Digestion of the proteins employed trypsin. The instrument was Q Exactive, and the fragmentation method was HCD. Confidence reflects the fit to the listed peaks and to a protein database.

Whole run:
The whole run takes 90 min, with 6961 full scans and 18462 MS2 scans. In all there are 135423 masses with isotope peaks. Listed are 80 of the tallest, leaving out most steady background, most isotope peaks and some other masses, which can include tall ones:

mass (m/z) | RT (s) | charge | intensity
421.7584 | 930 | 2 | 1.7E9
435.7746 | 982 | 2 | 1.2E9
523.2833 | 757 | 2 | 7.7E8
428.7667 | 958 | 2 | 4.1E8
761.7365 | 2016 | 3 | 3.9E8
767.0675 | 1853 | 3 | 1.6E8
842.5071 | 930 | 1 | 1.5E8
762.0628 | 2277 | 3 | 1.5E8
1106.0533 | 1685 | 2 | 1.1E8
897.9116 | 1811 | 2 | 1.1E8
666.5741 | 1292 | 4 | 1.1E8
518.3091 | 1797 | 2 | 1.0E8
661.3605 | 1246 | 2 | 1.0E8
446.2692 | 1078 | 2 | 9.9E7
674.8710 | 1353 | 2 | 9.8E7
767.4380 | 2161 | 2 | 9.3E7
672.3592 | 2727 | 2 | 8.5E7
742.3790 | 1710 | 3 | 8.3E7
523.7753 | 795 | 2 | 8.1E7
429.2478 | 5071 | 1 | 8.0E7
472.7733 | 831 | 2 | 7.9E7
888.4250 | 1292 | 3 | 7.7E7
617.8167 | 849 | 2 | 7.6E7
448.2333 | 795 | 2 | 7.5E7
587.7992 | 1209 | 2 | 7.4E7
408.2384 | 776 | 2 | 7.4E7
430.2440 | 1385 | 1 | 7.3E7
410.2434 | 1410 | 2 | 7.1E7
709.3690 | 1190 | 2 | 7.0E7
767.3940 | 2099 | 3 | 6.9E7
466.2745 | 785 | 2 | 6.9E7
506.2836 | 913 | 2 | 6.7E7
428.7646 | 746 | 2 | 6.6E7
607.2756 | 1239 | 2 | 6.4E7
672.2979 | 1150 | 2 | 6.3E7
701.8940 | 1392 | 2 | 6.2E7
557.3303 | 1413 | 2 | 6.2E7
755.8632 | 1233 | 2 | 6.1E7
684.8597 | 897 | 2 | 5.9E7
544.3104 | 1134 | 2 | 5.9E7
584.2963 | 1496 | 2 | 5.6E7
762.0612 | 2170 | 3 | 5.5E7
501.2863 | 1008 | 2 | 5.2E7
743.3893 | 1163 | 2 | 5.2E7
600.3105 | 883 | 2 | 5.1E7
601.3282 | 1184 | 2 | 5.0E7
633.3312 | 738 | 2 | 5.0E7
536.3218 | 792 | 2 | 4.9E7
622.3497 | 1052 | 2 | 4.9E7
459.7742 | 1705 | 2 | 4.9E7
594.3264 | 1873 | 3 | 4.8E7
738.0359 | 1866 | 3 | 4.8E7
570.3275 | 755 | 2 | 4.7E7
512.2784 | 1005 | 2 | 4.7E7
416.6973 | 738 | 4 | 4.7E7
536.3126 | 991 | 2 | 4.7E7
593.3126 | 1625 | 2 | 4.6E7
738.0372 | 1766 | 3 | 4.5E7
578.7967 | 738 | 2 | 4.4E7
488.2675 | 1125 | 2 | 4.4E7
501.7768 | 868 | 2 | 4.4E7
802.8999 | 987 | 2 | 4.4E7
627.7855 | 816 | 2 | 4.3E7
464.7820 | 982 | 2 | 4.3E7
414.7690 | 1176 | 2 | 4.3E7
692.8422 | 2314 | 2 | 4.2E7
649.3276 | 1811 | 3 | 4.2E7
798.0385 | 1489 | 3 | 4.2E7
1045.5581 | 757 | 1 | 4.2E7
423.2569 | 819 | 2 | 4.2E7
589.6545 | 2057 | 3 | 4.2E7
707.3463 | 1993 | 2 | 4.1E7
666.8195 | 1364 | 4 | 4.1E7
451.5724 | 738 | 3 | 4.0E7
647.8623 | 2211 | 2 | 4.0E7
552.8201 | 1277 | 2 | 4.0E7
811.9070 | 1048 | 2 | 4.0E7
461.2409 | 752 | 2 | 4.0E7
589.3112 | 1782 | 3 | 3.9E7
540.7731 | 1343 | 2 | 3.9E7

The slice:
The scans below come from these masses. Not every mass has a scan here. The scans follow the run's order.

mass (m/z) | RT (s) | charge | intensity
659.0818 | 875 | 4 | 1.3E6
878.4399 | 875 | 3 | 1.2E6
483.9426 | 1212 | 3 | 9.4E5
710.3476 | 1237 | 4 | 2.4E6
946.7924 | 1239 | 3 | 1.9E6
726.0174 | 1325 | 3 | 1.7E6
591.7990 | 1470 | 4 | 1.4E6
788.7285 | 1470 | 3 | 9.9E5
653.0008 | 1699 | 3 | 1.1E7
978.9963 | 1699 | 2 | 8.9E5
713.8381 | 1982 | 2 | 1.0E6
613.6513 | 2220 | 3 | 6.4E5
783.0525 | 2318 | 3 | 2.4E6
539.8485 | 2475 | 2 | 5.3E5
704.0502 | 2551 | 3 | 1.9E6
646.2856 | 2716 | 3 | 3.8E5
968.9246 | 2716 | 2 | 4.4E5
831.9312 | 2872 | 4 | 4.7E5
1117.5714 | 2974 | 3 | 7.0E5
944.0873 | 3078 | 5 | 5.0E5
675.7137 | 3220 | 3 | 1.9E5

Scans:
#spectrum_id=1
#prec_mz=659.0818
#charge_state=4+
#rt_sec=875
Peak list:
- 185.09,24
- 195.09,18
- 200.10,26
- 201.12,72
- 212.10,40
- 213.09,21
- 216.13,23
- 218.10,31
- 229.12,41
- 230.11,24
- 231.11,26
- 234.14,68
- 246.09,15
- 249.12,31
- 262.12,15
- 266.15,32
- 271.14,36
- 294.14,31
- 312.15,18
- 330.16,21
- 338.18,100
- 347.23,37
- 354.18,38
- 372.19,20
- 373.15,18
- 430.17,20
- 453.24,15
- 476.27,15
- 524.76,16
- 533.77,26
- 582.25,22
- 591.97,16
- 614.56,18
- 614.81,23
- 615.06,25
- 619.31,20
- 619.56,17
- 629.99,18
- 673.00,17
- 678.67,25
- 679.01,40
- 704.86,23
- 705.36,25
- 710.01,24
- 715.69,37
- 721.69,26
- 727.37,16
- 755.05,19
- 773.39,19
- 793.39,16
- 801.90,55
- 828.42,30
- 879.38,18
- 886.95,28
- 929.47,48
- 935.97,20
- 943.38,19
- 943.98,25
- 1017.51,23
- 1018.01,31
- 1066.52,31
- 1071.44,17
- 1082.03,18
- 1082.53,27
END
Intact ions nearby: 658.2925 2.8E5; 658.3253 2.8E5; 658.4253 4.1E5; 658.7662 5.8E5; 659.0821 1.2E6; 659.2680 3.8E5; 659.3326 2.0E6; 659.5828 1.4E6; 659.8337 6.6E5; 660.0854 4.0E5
Assignments: 234.14 y2 +SK | 347.23 y3 +I | 476.27 y4 +E | 727.37 y6 +NH | 828.42 y7 +T | 929.47 y8 +T | 1066.52 y9 +H | 533.77 y9²⁺ | 704.86 y13²⁺ | 773.39 y14²⁺ +H | 801.90 y15²⁺ +G | 886.95 y17²⁺ +GL | 943.98 y18²⁺ +N | 1017.51 y19²⁺ +F | 678.67 y19³⁺ | 1082.03 y20²⁺ +E | 721.69 y20³⁺ | 271.14 b3 +AAQ | 372.19 b4 +T | 216.13 y2-H2O | 524.76 y9-H2O²⁺ | 793.39 y15-NH3²⁺ | 354.18 b4-H2O | 453.24 b5-H2O | 212.10 internal SAA-H2O | 230.11 internal SAA | 312.15 internal TVE-H2O | 330.16 internal TVE | 679.01 y19³⁺+i | 705.36 y13²⁺+i | 1018.01 y19²⁺+i | 1082.53 y20²⁺+i
Candidates, best first:
* AAQTVEFNGLGHSAAIHTTNHEISK (prob. 0.99)

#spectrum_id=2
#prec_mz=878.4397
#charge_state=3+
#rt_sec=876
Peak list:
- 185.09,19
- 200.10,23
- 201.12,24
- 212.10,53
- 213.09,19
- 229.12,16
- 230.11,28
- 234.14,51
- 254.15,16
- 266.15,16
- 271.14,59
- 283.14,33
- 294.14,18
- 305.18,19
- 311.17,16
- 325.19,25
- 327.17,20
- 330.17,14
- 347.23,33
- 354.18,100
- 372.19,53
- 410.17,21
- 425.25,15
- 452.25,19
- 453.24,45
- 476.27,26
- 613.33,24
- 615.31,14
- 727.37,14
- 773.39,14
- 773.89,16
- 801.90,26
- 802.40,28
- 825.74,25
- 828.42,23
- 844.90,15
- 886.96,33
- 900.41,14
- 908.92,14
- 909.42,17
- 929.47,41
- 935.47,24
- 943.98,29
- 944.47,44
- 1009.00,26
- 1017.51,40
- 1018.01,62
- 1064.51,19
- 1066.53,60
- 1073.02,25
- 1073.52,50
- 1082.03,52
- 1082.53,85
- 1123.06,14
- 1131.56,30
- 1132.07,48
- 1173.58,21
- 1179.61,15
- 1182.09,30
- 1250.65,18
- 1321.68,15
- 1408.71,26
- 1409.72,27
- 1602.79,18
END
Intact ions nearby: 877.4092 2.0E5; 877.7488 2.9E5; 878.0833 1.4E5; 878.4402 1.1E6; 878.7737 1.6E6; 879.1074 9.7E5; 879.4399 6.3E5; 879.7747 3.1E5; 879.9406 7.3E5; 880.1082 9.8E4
The same neutral mass as scan 1, at another charge and at about the same time. Shared peaks include that scan's y8, y9, y14²⁺, y15²⁺, y17²⁺, y18²⁺, y19²⁺ and y20²⁺.
Assignments: 234.14 y2 +SK | 347.23 y3 +I | 476.27 y4 +E | 613.33 y5 +H | 727.37 y6 +N | 828.42 y7 +T | 929.47 y8 +T | 1066.53 y9 +H | 1179.61 y10 +I | 1250.65 y11 +A | 1321.68 y12 +A | 1408.71 y13 +S | 773.39 y14²⁺ +H | 1602.79 y15 +G | 801.90 y15²⁺ | 886.96 y17²⁺ +GL | 943.98 y18²⁺ +N | 1017.51 y19²⁺ +F | 1082.03 y20²⁺ +E | 1131.56 y21²⁺ +V | 1182.09 y22²⁺ +T | 271.14 b3 +AAQ | 372.19 b4 +T | 935.47 y18-NH3²⁺ | 1009.00 y19-NH3²⁺ | 1073.02 y20-H2O²⁺ | 1073.52 y20-NH3²⁺ | 1123.06 y21-NH3²⁺ | 1173.58 y22-NH3²⁺ | 354.18 b4-H2O | 453.24 b5-H2O | 900.41 b9-H2O | 200.10 internal AQ | 201.12 internal TV | 212.10 internal QT-H2O | 229.12 internal VE | 230.11 internal QT | 330.17 internal TVE | 773.89 y14²⁺+i | 802.40 y15²⁺+i | 944.47 y18²⁺+i | 1018.01 y19²⁺+i | 1082.53 y20²⁺+i | 1132.07 y21²⁺+i | 1409.72 y13+i
Candidates, best first:
* AAQTVEFNGLGHSAAIHTTNHEISK (prob. 0.99)

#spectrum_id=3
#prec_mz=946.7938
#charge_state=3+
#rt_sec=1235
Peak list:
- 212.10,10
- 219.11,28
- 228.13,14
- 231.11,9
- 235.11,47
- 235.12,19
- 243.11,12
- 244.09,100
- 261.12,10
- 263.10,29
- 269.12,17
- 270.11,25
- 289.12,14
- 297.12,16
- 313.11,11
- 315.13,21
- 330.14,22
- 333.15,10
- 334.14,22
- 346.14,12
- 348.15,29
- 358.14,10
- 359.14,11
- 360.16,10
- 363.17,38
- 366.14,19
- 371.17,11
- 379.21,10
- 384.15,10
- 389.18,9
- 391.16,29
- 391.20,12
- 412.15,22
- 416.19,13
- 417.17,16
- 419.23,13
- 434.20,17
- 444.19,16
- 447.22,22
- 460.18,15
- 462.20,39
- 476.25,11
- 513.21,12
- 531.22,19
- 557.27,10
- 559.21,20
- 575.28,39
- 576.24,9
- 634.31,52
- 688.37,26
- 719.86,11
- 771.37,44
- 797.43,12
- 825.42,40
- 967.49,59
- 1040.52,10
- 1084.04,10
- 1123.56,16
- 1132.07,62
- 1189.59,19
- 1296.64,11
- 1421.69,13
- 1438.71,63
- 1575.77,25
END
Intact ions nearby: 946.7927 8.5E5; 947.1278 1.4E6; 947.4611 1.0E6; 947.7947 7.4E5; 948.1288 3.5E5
Assignments: 476.25 y4 | 634.31 y6 +GT | 771.37 y7 +H | 967.49 y9 +PV | 1438.71 y13 | 719.86 y13²⁺ | 1575.77 y14 +H | 1132.07 y20²⁺ | 244.09 b3 +GAD | 391.16 b4 +F | 462.20 b5 +A | 576.24 b6 +N | 1421.69 y13-NH3 | 1123.56 y20-NH3²⁺ | 444.19 b5-H2O | 559.21 b6-NH3 | 363.17 a4 | 434.20 a5 | 212.10 internal NP | 219.11 internal FA | 228.13 internal VQ | 235.11 internal DF-CO | 235.12 internal HP | 243.11 internal NQ | 263.10 internal DF | 330.14 internal PSY-H2O | 333.15 internal FAN | 334.14 internal ADF | 348.15 internal PSY | 359.14 internal PTC[+57.0215] | 379.21 internal QIH | 391.20 internal YVQ | 447.22 internal PSYV | 575.28 internal PSYVQ | 688.37 internal PSYVQI
Candidates, best first:
* GADFANPSYVQIHPTC[+57.0215]IPVHGTNQSK (prob. 0.90)

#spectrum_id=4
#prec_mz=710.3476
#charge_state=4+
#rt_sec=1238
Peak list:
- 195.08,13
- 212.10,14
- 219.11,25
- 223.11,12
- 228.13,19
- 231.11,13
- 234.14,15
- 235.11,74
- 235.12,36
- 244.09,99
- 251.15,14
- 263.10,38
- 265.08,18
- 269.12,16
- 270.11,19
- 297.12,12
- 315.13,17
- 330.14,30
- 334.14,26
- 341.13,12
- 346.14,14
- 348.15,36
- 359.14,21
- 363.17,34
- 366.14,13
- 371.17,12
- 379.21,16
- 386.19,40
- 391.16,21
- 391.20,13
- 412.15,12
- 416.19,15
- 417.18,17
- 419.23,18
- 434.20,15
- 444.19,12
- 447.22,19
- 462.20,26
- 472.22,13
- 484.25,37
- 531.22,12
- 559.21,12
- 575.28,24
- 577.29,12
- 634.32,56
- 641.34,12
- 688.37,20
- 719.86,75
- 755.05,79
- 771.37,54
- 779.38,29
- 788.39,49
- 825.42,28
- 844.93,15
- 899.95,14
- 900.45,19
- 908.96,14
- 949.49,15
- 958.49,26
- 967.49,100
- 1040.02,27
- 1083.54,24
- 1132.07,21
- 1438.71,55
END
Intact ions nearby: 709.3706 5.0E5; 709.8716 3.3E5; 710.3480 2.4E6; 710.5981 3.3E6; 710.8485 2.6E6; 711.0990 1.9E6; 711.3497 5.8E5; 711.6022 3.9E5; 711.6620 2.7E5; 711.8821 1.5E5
Same neutral mass as scan 3, in a different charge state and at about the same time. The peaks in common include that scan's b4, b5, y6, y7, y9, y13, y13²⁺ and y20²⁺.
Assignments: 234.14 y2 +SK | 577.29 y5 +TNQ | 634.32 y6 +G | 771.37 y7 +H | 386.19 y7²⁺ | 967.49 y9 +PV | 484.25 y9²⁺ | 1438.71 y13 | 719.86 y13²⁺ | 788.39 y14²⁺ +H | 844.93 y15²⁺ +I | 908.96 y16²⁺ +Q | 958.49 y17²⁺ +V | 1040.02 y18²⁺ +Y | 1083.54 y19²⁺ +S | 1132.07 y20²⁺ +P | 755.05 y20³⁺ | 244.09 b3 +GAD | 391.16 b4 +F | 462.20 b5 +A | 949.49 y9-H2O | 779.38 y14-H2O²⁺ | 899.95 y16-H2O²⁺ | 900.45 y16-NH3²⁺ | 444.19 b5-H2O | 559.21 b6-NH3 | 363.17 a4 | 434.20 a5 | 212.10 internal NP | 219.11 internal FA | 228.13 internal VQ | 235.11 internal DF-CO | 235.12 internal HP | 251.15 internal IH | 263.10 internal DF | 330.14 internal PSY-H2O | 334.14 internal ADF | 341.13 internal PTC[+57.0215]-H2O | 348.15 internal PSY | 359.14 internal PTC[+57.0215] | 379.21 internal QIH | 391.20 internal YVQ | 447.22 internal PSYV | 472.22 internal PTC[+57.0215]I | 575.28 internal PSYVQ | 688.37 internal PSYVQI
Candidates, best first:
* GADFANPSYVQIHPTC[+57.0215]IPVHGTNQSK (prob. 0.99)

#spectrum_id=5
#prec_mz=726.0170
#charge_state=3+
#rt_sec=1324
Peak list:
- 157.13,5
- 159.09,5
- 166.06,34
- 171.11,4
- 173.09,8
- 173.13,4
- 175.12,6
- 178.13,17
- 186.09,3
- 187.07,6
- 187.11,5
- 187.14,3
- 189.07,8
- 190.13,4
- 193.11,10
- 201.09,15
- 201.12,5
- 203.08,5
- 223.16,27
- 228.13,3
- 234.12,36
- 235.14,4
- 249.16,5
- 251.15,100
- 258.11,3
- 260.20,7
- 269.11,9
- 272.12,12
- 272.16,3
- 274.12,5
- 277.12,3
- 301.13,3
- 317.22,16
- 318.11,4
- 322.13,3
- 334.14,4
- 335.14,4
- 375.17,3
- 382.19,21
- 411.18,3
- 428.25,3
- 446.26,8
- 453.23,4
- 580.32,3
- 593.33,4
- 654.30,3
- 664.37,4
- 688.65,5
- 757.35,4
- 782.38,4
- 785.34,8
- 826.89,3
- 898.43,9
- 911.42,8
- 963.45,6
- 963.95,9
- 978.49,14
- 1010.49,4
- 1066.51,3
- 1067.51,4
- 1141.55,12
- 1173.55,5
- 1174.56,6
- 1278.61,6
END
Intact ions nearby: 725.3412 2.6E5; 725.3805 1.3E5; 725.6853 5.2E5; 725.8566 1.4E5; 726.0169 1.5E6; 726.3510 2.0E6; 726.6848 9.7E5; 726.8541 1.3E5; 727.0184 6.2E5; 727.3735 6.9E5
Assignments: 260.20 y2 +LK | 317.22 y3 +G | 446.26 y4 +E | 593.33 y5 +F | 664.37 y6 +A | 978.49 y9 +GQE | 1141.55 y10 +Y | 1278.61 y11 +H | 826.89 y14²⁺ +TC[+57.0215]L | 963.45 y17²⁺ +MAA | 251.15 b2 +LH | 382.19 b3 +M | 453.23 b4 +A | 785.34 b7 +ATC[+57.0215] | 898.43 b8 +L | 428.25 y4-H2O | 223.16 a2 | 757.35 a7 | 171.11 internal GL | 173.09 internal AT | 186.09 internal GQ | 187.07 internal EG | 201.09 internal EA | 203.08 internal MA | 258.11 internal QE | 269.11 internal HM | 274.12 internal C[+57.0215]L | 277.12 internal FE | 301.13 internal HY | 334.14 internal FEG | 375.17 internal TC[+57.0215]L | 411.18 internal C[+57.0215]LH | 963.95 y17²⁺+i
Candidates, best first:
* LHMAATC[+57.0215]LHYGQEAFEGLK (prob. 0.99)

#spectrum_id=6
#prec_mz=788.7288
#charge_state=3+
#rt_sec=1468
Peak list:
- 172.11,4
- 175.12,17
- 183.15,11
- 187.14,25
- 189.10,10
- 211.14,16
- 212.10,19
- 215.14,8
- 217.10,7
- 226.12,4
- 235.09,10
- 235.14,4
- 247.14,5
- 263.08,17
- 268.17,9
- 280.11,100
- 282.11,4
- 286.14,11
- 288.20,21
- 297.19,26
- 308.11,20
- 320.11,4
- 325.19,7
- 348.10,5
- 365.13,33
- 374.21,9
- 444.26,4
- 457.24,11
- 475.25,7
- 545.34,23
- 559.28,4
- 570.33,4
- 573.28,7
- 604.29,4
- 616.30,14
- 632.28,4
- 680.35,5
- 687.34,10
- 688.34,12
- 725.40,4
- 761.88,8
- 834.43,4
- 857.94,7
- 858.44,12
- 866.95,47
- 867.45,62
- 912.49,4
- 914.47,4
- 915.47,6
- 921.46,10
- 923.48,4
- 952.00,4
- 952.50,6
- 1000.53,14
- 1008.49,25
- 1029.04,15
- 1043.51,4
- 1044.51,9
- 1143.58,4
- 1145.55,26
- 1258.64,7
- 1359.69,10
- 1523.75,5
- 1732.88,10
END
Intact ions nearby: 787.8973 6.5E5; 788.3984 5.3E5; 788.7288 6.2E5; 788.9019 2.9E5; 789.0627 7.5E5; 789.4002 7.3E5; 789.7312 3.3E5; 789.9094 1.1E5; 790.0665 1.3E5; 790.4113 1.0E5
Assignments: 175.12 y1 +R | 288.20 y2 +L | 545.34 y4 +KE | 374.21 y6²⁺ +SD | 834.43 y7 +S | 921.46 y8 +S | 1008.49 y9 +S | 1145.55 y10 +H | 573.28 y10²⁺ | 1258.64 y11 +L | 1359.69 y12 +T | 680.35 y12²⁺ | 761.88 y13²⁺ +Y | 1732.88 y15 +PL | 866.95 y15²⁺ | 923.48 y16²⁺ +L | 952.00 y17²⁺ +G | 1000.53 y18²⁺ +P | 1029.04 y19²⁺ +G | 308.11 b2 +C[+57.0215]F | 365.13 b3 +G | 632.28 b6 +PGL | 857.94 y15-H2O²⁺ | 858.44 y15-NH3²⁺ | 280.11 a2 | 604.29 a6 | 183.15 internal LP-CO | 187.14 internal TL-CO | 211.14 internal LP | 212.10 internal GPG | 215.14 internal TL | 268.17 internal PGL | 325.19 internal GPGL | 475.25 internal PLYT | 725.40 internal PLYTLH | 867.45 y15²⁺+i | 952.50 y17²⁺+i
Candidates, best first:
* C[+57.0215]FGPGLPLYTLHSSSSDKELR (prob. 0.99)

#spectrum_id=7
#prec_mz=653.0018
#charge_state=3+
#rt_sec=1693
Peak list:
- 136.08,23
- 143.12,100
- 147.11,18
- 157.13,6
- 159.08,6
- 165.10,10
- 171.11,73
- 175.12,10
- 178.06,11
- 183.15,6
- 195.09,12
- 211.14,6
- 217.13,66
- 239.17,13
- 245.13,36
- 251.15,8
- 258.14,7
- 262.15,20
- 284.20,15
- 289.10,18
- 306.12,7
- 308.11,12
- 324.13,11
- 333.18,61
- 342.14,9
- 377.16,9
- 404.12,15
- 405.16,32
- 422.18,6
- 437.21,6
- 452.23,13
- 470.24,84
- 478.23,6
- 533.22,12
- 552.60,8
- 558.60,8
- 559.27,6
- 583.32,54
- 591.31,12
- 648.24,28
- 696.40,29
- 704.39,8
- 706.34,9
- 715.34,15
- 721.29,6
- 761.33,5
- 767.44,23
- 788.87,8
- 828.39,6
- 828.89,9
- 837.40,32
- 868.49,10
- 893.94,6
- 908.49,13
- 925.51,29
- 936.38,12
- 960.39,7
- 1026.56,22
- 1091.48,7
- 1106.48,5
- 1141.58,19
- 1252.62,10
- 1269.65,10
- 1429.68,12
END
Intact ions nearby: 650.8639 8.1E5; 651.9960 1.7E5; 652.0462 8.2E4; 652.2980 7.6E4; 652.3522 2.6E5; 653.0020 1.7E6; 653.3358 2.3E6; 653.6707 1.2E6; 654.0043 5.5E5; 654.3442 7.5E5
Assignments: 147.11 y1 +K | 333.18 y3 +GE | 470.24 y4 +H | 583.32 y5 +I | 696.40 y6 +I | 767.44 y7 +A | 868.49 y8 +T | 925.51 y9 +G | 1026.56 y10 +T | 1141.58 y11 +D | 1269.65 y12 +Q | 1429.68 y13 +C[+57.0215] | 715.34 y13²⁺ | 788.87 y14²⁺ +F | 837.40 y15²⁺ +P | 558.60 y15³⁺ | 893.94 y16²⁺ +L | 171.11 b2 +GI | 284.20 b3 +L | 258.14 y2-H2O | 452.23 y4-H2O | 908.49 y9-NH3 | 1252.62 y12-NH3 | 706.34 y13-H2O²⁺ | 828.39 y15-H2O²⁺ | 828.89 y15-NH3²⁺ | 143.12 a2 | 159.08 internal TG | 183.15 internal LP-CO | 195.09 internal HG | 211.14 internal LP | 217.13 internal PF-CO | 245.13 internal PF | 251.15 internal IH | 289.10 internal C[+57.0215]Q | 306.12 internal HGE-H2O | 308.11 internal FC[+57.0215] | 324.13 internal HGE | 404.12 internal C[+57.0215]QD | 405.16 internal PFC[+57.0215] | 437.21 internal IHGE | 533.22 internal PFC[+57.0215]Q | 648.24 internal PFC[+57.0215]QD
Candidates, best first:
* GILPFC[+57.0215]QDTGTAIIHGEK (prob. 0.99)

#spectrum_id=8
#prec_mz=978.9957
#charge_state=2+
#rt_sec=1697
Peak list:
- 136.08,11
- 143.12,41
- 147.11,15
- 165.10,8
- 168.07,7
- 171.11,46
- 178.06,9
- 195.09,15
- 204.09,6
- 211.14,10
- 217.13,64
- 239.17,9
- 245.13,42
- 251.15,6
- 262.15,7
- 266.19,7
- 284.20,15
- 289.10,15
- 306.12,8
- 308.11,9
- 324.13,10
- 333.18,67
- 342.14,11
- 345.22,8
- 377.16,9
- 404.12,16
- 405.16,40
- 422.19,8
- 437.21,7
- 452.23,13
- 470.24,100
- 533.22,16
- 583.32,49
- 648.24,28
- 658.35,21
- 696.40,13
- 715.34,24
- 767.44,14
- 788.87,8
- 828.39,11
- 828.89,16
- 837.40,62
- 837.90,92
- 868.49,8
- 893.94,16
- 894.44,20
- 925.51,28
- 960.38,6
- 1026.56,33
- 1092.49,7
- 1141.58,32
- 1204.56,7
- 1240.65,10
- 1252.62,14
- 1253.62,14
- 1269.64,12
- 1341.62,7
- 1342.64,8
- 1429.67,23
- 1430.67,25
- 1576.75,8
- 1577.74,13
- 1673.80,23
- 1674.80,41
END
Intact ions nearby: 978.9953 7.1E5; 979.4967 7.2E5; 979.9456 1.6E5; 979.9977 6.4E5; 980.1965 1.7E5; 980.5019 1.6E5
The same neutral mass as scan 7, in a different charge state and at about the same time. Recurring here: scan 7's y10, y11, y12, y13, y13²⁺, y14²⁺, y15²⁺ and y16²⁺.
Assignments: 147.11 y1 +K | 333.18 y3 +GE | 470.24 y4 +H | 583.32 y5 +I | 696.40 y6 +I | 767.44 y7 +A | 868.49 y8 +T | 925.51 y9 +G | 1026.56 y10 +T | 1141.58 y11 +D | 1269.64 y12 +Q | 1429.67 y13 +C[+57.0215] | 715.34 y13²⁺ | 1576.75 y14 +F | 788.87 y14²⁺ | 1673.80 y15 +P | 837.40 y15²⁺ | 893.94 y16²⁺ +L | 171.11 b2 +GI | 284.20 b3 +L | 452.23 y4-H2O | 1252.62 y12-NH3 | 828.39 y15-H2O²⁺ | 828.89 y15-NH3²⁺ | 266.19 b3-H2O | 143.12 a2 | 195.09 internal HG | 211.14 internal LP | 217.13 internal PF-CO | 245.13 internal PF | 251.15 internal IH | 289.10 internal C[+57.0215]Q | 306.12 internal HGE-H2O | 308.11 internal FC[+57.0215] | 324.13 internal HGE | 404.12 internal C[+57.0215]QD | 405.16 internal PFC[+57.0215] | 437.21 internal IHGE | 533.22 internal PFC[+57.0215]Q | 648.24 internal PFC[+57.0215]QD | 837.90 y15²⁺+i | 894.44 y16²⁺+i | 1253.62 y12-NH3+i | 1430.67 y13+i | 1674.80 y15+i
Candidates, best first:
* GILPFC[+57.0215]QDTGTAIIHGEK (prob. 0.99)

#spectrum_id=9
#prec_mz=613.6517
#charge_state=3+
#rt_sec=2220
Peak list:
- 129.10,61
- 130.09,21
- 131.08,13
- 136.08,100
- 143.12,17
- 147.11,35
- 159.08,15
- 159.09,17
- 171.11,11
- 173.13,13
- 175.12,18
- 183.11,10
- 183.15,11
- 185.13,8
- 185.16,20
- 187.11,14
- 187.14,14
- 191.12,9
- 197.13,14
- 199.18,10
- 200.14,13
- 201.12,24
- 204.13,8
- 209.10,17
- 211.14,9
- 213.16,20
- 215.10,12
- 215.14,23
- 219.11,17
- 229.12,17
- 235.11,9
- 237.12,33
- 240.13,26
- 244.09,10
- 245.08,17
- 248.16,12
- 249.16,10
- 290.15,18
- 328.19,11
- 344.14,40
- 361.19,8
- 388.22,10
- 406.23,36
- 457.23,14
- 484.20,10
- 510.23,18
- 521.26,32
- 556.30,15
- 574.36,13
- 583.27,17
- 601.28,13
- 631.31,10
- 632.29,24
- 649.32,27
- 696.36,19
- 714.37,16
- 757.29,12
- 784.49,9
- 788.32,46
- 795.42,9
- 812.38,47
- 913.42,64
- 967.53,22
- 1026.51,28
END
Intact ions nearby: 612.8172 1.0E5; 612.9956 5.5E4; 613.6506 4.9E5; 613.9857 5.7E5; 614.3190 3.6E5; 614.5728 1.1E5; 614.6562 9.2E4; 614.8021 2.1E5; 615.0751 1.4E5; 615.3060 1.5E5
Assignments: 147.11 y1 +K | 248.16 y2 +T | 406.23 y4 +GT | 521.26 y5 +D | 649.32 y6 +Q | 812.38 y7 +Y | 913.42 y8 +T | 1026.51 y9 +I | 159.08 b2 +GT | 601.28 b6 | 714.37 b7 +L | 129.10 y1-H2O | 130.09 y1-NH3 | 388.22 y4-H2O | 631.31 y6-H2O | 632.29 y6-NH3 | 240.13 b3-H2O | 484.20 b5-H2O | 583.27 b6-H2O | 696.36 b7-H2O | 795.42 b8-H2O | 131.08 a2 | 173.13 internal TV-CO | 183.11 internal TV-H2O | 185.16 internal VL-CO | 187.11 internal DV-CO | 187.14 internal IT-CO | 197.13 internal IT-H2O | 201.12 internal TV | 213.16 internal VL | 215.10 internal DV | 215.14 internal IT | 229.12 internal VE | 244.09 internal QD | 245.08 internal ED | 328.19 internal DVL | 344.14 internal VED | 457.23 internal EDVL | 136.08 immonium Y
Candidates, best first:
* GTVEDVLVITYQDGTTK (prob. 0.99)

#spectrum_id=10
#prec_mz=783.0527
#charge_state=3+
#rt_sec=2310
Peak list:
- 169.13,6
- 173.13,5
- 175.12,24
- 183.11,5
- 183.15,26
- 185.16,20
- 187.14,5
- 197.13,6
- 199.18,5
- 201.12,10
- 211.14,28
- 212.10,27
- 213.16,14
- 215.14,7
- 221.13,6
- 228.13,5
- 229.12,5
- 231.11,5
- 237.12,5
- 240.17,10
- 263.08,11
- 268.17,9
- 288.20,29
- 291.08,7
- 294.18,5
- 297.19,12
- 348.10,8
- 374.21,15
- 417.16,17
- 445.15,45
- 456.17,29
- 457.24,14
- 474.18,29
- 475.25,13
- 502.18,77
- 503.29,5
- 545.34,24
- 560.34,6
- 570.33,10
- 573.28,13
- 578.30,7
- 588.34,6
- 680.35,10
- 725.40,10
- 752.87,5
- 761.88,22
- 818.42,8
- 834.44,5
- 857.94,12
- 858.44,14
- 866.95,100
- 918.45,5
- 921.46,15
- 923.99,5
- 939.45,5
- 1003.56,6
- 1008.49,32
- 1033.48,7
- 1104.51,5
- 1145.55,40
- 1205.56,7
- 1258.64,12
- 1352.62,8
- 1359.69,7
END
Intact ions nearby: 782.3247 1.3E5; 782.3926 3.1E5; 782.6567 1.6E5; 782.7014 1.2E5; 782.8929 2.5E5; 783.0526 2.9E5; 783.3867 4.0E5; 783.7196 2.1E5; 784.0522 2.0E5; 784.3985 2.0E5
Compared with scan 6, the neutral mass is about 17.03 Da lighter. The peaks in common include scan 6's y9, y10, y10²⁺, y11, y12, y12²⁺, y13²⁺ and y15²⁺. Shifted by that mass: scan 6's b2 to 291.08, b3 to 348.10.
Assignments: 175.12 y1 +R | 288.20 y2 +L | 545.34 y4 +KE | 374.21 y6²⁺ +SD | 834.44 y7 +S | 921.46 y8 +S | 1008.49 y9 +S | 1145.55 y10 +H | 573.28 y10²⁺ | 1258.64 y11 +L | 1359.69 y12 +T | 680.35 y12²⁺ | 761.88 y13²⁺ +Y | 818.42 y14²⁺ +L | 866.95 y15²⁺ +P | 291.08 b2 +C[+39.9949]F | 348.10 b3 +G | 445.15 b4 +P | 502.18 b5 +G | 752.87 y13-H2O²⁺ | 857.94 y15-H2O²⁺ | 858.44 y15-NH3²⁺ | 263.08 a2 | 417.16 a4 | 474.18 a5 | 183.15 internal LP-CO | 187.14 internal TL-CO | 197.13 internal TL-H2O | 211.14 internal LP | 212.10 internal GPG | 215.14 internal TL | 268.17 internal PGL | 475.25 internal PLYT | 588.34 internal PLYTL | 725.40 internal PLYTLH
Candidates, best first:
* C[+39.9949]FGPGLPLYTLHSSSSDKELR (prob. 0.75)
* anything else (prob. 0.25)

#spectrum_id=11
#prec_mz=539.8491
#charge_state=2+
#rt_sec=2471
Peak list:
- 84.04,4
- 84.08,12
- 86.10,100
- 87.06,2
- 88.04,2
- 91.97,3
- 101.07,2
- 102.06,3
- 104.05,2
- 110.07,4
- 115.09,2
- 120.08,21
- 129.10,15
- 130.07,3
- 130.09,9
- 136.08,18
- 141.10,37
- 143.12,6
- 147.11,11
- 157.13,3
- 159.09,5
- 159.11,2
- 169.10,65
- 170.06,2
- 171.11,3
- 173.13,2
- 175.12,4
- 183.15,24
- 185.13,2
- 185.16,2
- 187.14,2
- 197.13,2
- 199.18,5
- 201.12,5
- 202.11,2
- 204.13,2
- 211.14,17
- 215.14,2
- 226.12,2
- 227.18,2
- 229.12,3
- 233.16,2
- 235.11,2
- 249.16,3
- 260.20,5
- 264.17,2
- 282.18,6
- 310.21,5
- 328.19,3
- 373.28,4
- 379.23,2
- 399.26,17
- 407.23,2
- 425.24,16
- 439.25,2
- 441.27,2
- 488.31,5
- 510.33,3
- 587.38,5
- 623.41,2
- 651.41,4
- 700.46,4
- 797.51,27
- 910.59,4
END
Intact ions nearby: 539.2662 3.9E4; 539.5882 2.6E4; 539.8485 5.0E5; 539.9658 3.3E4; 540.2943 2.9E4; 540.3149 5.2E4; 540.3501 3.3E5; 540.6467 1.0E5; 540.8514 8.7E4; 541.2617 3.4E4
Assignments: 147.11 y1 +K | 260.20 y2 +L | 373.28 y3 +I | 488.31 y4 +D | 587.38 y5 +V | 700.46 y6 +L | 797.51 y7 +P | 399.26 y7²⁺ | 910.59 y8 +L | 169.10 b2 +AP | 282.18 b3 +L | 379.23 b4 +P | 129.10 y1-H2O | 130.09 y1-NH3 | 264.17 b3-H2O | 141.10 a2 | 183.15 internal PL-CO | 199.18 internal IL-CO | 201.12 internal DI-CO | 211.14 internal PL | 227.18 internal IL | 229.12 internal DI | 310.21 internal PLV | 328.19 internal LVD | 425.24 internal PLVD | 441.27 internal LVDI | 651.41 internal PLVDIL | 84.08 immonium K-NH3 | 86.10 immonium L/I | 88.04 immonium D
Candidates, best first:
* APLPLVDILK (prob. 0.99)

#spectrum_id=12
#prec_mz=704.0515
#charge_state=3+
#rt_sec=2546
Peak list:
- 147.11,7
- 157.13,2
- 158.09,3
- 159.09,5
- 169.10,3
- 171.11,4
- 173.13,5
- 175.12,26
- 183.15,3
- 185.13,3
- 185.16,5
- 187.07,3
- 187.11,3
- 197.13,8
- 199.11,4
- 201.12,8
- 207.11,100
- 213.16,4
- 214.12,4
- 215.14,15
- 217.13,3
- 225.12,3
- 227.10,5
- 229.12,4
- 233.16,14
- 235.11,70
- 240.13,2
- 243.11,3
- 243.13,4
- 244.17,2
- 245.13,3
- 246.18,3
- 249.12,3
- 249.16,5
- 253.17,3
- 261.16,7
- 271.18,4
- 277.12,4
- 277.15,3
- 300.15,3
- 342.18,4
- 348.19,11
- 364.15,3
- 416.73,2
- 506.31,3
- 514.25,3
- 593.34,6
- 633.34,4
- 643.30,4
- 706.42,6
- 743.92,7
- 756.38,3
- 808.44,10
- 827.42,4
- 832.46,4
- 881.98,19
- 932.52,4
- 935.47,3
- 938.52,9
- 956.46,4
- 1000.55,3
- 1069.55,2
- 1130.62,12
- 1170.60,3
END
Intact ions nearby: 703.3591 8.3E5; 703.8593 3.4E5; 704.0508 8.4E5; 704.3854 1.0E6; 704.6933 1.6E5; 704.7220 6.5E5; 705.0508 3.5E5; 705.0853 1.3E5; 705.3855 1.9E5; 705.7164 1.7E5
Assignments: 175.12 y1 +R | 506.31 y4 +FAI | 593.34 y5 +S | 706.42 y6 +I | 932.52 y8 +PE | 1130.62 y10 +PT | 743.92 y13²⁺ +SLR | 808.44 y14²⁺ +E | 881.98 y15²⁺ +F | 938.52 y16²⁺ +L | 235.11 b2 +AY | 348.19 b3 +L | 158.09 y1-NH3 | 271.18 y2-NH3 | 207.11 a2 | 157.13 internal AI-CO | 171.11 internal PT-CO | 173.13 internal SL-CO | 185.13 internal AI | 199.11 internal PT | 201.12 internal SL | 215.14 internal EI-CO | 225.12 internal EI-H2O | 227.10 internal PE | 233.16 internal LF-CO | 243.13 internal EI | 249.12 internal FE-CO | 249.16 internal YL-CO | 261.16 internal LF | 277.12 internal FE | 277.15 internal YL | 364.15 internal FES
Candidates, best first:
* AYLFESLRPTPEISFAIR (prob. 0.99)

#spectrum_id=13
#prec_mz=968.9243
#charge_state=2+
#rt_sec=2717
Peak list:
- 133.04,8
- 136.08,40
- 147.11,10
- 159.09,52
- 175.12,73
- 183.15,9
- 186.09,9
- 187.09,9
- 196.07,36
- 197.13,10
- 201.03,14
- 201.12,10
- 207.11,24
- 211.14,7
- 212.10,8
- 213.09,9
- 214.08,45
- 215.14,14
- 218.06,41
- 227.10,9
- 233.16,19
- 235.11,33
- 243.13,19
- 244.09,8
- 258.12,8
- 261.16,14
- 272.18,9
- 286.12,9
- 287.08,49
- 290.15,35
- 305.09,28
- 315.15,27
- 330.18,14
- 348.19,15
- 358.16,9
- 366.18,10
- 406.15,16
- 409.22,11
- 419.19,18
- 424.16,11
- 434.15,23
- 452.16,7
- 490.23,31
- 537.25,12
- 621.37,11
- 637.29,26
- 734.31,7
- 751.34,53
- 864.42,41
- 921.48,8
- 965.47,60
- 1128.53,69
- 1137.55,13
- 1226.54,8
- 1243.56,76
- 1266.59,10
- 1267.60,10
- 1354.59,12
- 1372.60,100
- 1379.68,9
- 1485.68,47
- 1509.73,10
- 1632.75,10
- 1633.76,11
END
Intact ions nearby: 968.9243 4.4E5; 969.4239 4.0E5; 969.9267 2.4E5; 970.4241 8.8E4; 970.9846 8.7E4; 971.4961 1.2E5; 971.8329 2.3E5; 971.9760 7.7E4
Assignments: 175.12 y1 +R | 290.15 y2 +D | 419.19 y3 +E | 490.23 y4 +A | 637.29 y5 +F | 751.34 y6 +N | 864.42 y7 +L | 965.47 y8 +T | 1128.53 y9 +Y | 1243.56 y10 +D | 1372.60 y11 +E | 1485.68 y12 +L | 1632.75 y13 +F | 218.06 b2 +GC[+57.0215] | 305.09 b3 +S | 452.16 b4 +F | 734.31 y6-NH3 | 1226.54 y10-NH3 | 1354.59 y11-H2O | 287.08 b3-H2O | 434.15 b4-H2O | 424.16 a4 | 197.13 internal TL-H2O | 207.11 internal SF-CO | 215.14 internal TL | 233.16 internal FL-CO | 235.11 internal SF | 243.13 internal LE | 261.16 internal FL | 330.18 internal SFL-H2O | 348.19 internal SFL | 358.16 internal LED | 133.04 immonium C(cam) | 136.08 immonium Y | 1633.76 y13+i
Candidates, best first:
* GC[+57.0215]SFLEDYTLNFAEDR (prob. 0.99)

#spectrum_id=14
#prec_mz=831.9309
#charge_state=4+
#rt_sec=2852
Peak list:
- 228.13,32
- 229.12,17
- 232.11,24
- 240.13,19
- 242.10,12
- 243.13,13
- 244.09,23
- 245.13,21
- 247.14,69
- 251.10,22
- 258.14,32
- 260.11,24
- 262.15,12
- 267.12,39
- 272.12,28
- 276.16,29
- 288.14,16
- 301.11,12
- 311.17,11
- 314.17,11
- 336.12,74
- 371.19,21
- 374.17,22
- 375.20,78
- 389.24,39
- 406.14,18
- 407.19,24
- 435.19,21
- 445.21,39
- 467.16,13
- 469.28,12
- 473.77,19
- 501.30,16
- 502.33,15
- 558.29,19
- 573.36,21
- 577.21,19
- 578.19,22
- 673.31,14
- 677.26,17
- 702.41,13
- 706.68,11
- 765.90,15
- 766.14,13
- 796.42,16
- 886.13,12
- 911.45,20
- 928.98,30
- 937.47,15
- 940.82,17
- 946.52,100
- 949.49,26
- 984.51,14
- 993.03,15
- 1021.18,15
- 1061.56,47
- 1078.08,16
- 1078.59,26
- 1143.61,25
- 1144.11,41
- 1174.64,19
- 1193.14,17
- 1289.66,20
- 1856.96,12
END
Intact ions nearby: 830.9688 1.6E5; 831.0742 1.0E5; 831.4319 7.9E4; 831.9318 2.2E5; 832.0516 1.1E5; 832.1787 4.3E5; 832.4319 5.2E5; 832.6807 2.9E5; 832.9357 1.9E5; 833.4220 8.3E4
Assignments: 276.16 y2 +EK | 389.24 y3 +I | 502.33 y4 +I | 573.36 y5 +A | 702.41 y6 +E | 946.52 y8 +PF | 473.77 y8²⁺ | 1061.56 y9 +D | 1174.64 y10 +I | 1289.66 y11 +D | 1856.96 y16 | 928.98 y16²⁺ | 993.03 y17²⁺ +K | 1078.08 y19²⁺ +GL | 1143.61 y20²⁺ +M | 1193.14 y21²⁺ +V | 886.13 y24³⁺ +GDV | 247.14 b2 +FV | 375.20 b3 +Q | 258.14 y2-H2O | 228.13 internal VQ | 229.12 internal DI | 232.11 internal QM-CO | 243.13 internal IE | 245.13 internal PF | 260.11 internal QM | 272.12 internal GDV | 288.14 internal VMG | 311.17 internal PVN | 314.17 internal DVV | 336.12 internal YGD | 371.19 internal GDVV | 374.17 internal PFE | 435.19 internal YGDV | 445.21 internal DVVM | 467.16 internal MYGD | 558.29 internal PFEAI | 1144.11 y20²⁺+i
Candidates, best first:
* FVQMYGDVVMGLKPVNKEDIDPFEAIIEK (prob. 0.99)

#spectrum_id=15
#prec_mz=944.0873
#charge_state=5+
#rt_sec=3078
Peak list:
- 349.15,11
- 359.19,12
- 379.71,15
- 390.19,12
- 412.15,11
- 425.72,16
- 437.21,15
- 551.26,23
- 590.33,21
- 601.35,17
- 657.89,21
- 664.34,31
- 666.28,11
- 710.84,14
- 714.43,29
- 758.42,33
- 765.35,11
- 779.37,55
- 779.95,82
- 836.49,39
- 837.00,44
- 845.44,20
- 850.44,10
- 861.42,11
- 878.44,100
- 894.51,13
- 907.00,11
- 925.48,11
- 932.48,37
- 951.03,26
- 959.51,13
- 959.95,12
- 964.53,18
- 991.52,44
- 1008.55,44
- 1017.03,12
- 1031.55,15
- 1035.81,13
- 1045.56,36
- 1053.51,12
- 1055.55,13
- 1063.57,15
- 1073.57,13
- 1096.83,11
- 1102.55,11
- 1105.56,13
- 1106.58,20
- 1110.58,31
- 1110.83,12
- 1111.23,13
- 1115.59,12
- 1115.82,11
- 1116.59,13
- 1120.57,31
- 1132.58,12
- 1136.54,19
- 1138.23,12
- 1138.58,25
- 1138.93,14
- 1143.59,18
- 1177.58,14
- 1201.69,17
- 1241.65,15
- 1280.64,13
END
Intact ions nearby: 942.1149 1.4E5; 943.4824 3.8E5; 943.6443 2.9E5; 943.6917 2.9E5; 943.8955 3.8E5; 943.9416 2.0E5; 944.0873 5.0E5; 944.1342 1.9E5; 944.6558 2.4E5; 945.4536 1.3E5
Assignments: none made
Candidates, best first: unassigned

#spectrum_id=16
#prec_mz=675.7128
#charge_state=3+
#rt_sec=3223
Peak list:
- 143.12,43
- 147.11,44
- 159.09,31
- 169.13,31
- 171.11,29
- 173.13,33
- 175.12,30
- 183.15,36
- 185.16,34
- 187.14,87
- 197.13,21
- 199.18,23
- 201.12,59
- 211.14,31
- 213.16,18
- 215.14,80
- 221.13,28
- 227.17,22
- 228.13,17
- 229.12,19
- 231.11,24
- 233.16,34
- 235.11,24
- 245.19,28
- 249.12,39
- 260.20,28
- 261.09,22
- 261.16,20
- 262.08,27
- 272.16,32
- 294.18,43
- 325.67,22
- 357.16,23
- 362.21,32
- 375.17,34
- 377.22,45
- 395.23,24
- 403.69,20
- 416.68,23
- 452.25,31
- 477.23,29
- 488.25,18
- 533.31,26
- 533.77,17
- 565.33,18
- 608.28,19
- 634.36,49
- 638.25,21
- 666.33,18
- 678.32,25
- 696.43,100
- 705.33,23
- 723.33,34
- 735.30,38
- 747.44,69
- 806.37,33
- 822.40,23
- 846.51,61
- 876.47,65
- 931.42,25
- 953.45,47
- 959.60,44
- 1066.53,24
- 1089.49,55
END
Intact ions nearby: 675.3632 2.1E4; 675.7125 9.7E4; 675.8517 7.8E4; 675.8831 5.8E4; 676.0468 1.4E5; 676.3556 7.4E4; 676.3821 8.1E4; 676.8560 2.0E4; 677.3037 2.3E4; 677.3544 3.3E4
Assignments: 147.11 y1 +K | 260.20 y2 +L | 187.14 y3²⁺ +I | 533.31 y4 +C[+57.0215] | 634.36 y5 +T | 747.44 y6 +L | 846.51 y7 +V | 959.60 y8 +L | 678.32 b6 | 806.37 b7 +Q | 403.69 b7²⁺ | 953.45 b8 +F | 477.23 b8²⁺ | 1066.53 b9 +L | 533.77 b9²⁺ | 171.11 a2 | 357.16 internal LTC[+57.0215]-H2O | 375.17 internal LTC[+57.0215] | 488.25 internal LTC[+57.0215]I | 705.33 internal PHENVQ
Candidates, best first:
* TPHENVQFLLVLTC[+57.0215]ILK (prob. 0.99)

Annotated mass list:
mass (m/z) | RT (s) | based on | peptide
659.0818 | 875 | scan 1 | AAQTVEFNGLGHSAAIHTTNHEISK
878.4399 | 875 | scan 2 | AAQTVEFNGLGHSAAIHTTNHEISK
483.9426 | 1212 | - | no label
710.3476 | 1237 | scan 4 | GADFANPSYVQIHPTC[+57.0215]IPVHGTNQSK
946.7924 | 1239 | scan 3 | GADFANPSYVQIHPTC[+57.0215]IPVHGTNQSK
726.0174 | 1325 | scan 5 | LHMAATC[+57.0215]LHYGQEAFEGLK
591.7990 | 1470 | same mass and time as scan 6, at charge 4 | C[+57.0215]FGPGLPLYTLHSSSSDKELR
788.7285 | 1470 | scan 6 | C[+57.0215]FGPGLPLYTLHSSSSDKELR
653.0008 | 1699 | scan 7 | GILPFC[+57.0215]QDTGTAIIHGEK
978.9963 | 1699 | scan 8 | GILPFC[+57.0215]QDTGTAIIHGEK
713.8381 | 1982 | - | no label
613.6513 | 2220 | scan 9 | GTVEDVLVITYQDGTTK
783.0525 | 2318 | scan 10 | C[+39.9949]FGPGLPLYTLHSSSSDKELR (uncertain)
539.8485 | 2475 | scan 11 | APLPLVDILK
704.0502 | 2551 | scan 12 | AYLFESLRPTPEISFAIR
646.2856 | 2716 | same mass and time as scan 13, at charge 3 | GC[+57.0215]SFLEDYTLNFAEDR
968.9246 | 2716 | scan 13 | GC[+57.0215]SFLEDYTLNFAEDR
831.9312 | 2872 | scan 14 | FVQMYGDVVMGLKPVNKEDIDPFEAIIEK
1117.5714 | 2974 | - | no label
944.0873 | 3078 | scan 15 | no label
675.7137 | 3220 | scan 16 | TPHENVQFLLVLTC[+57.0215]ILK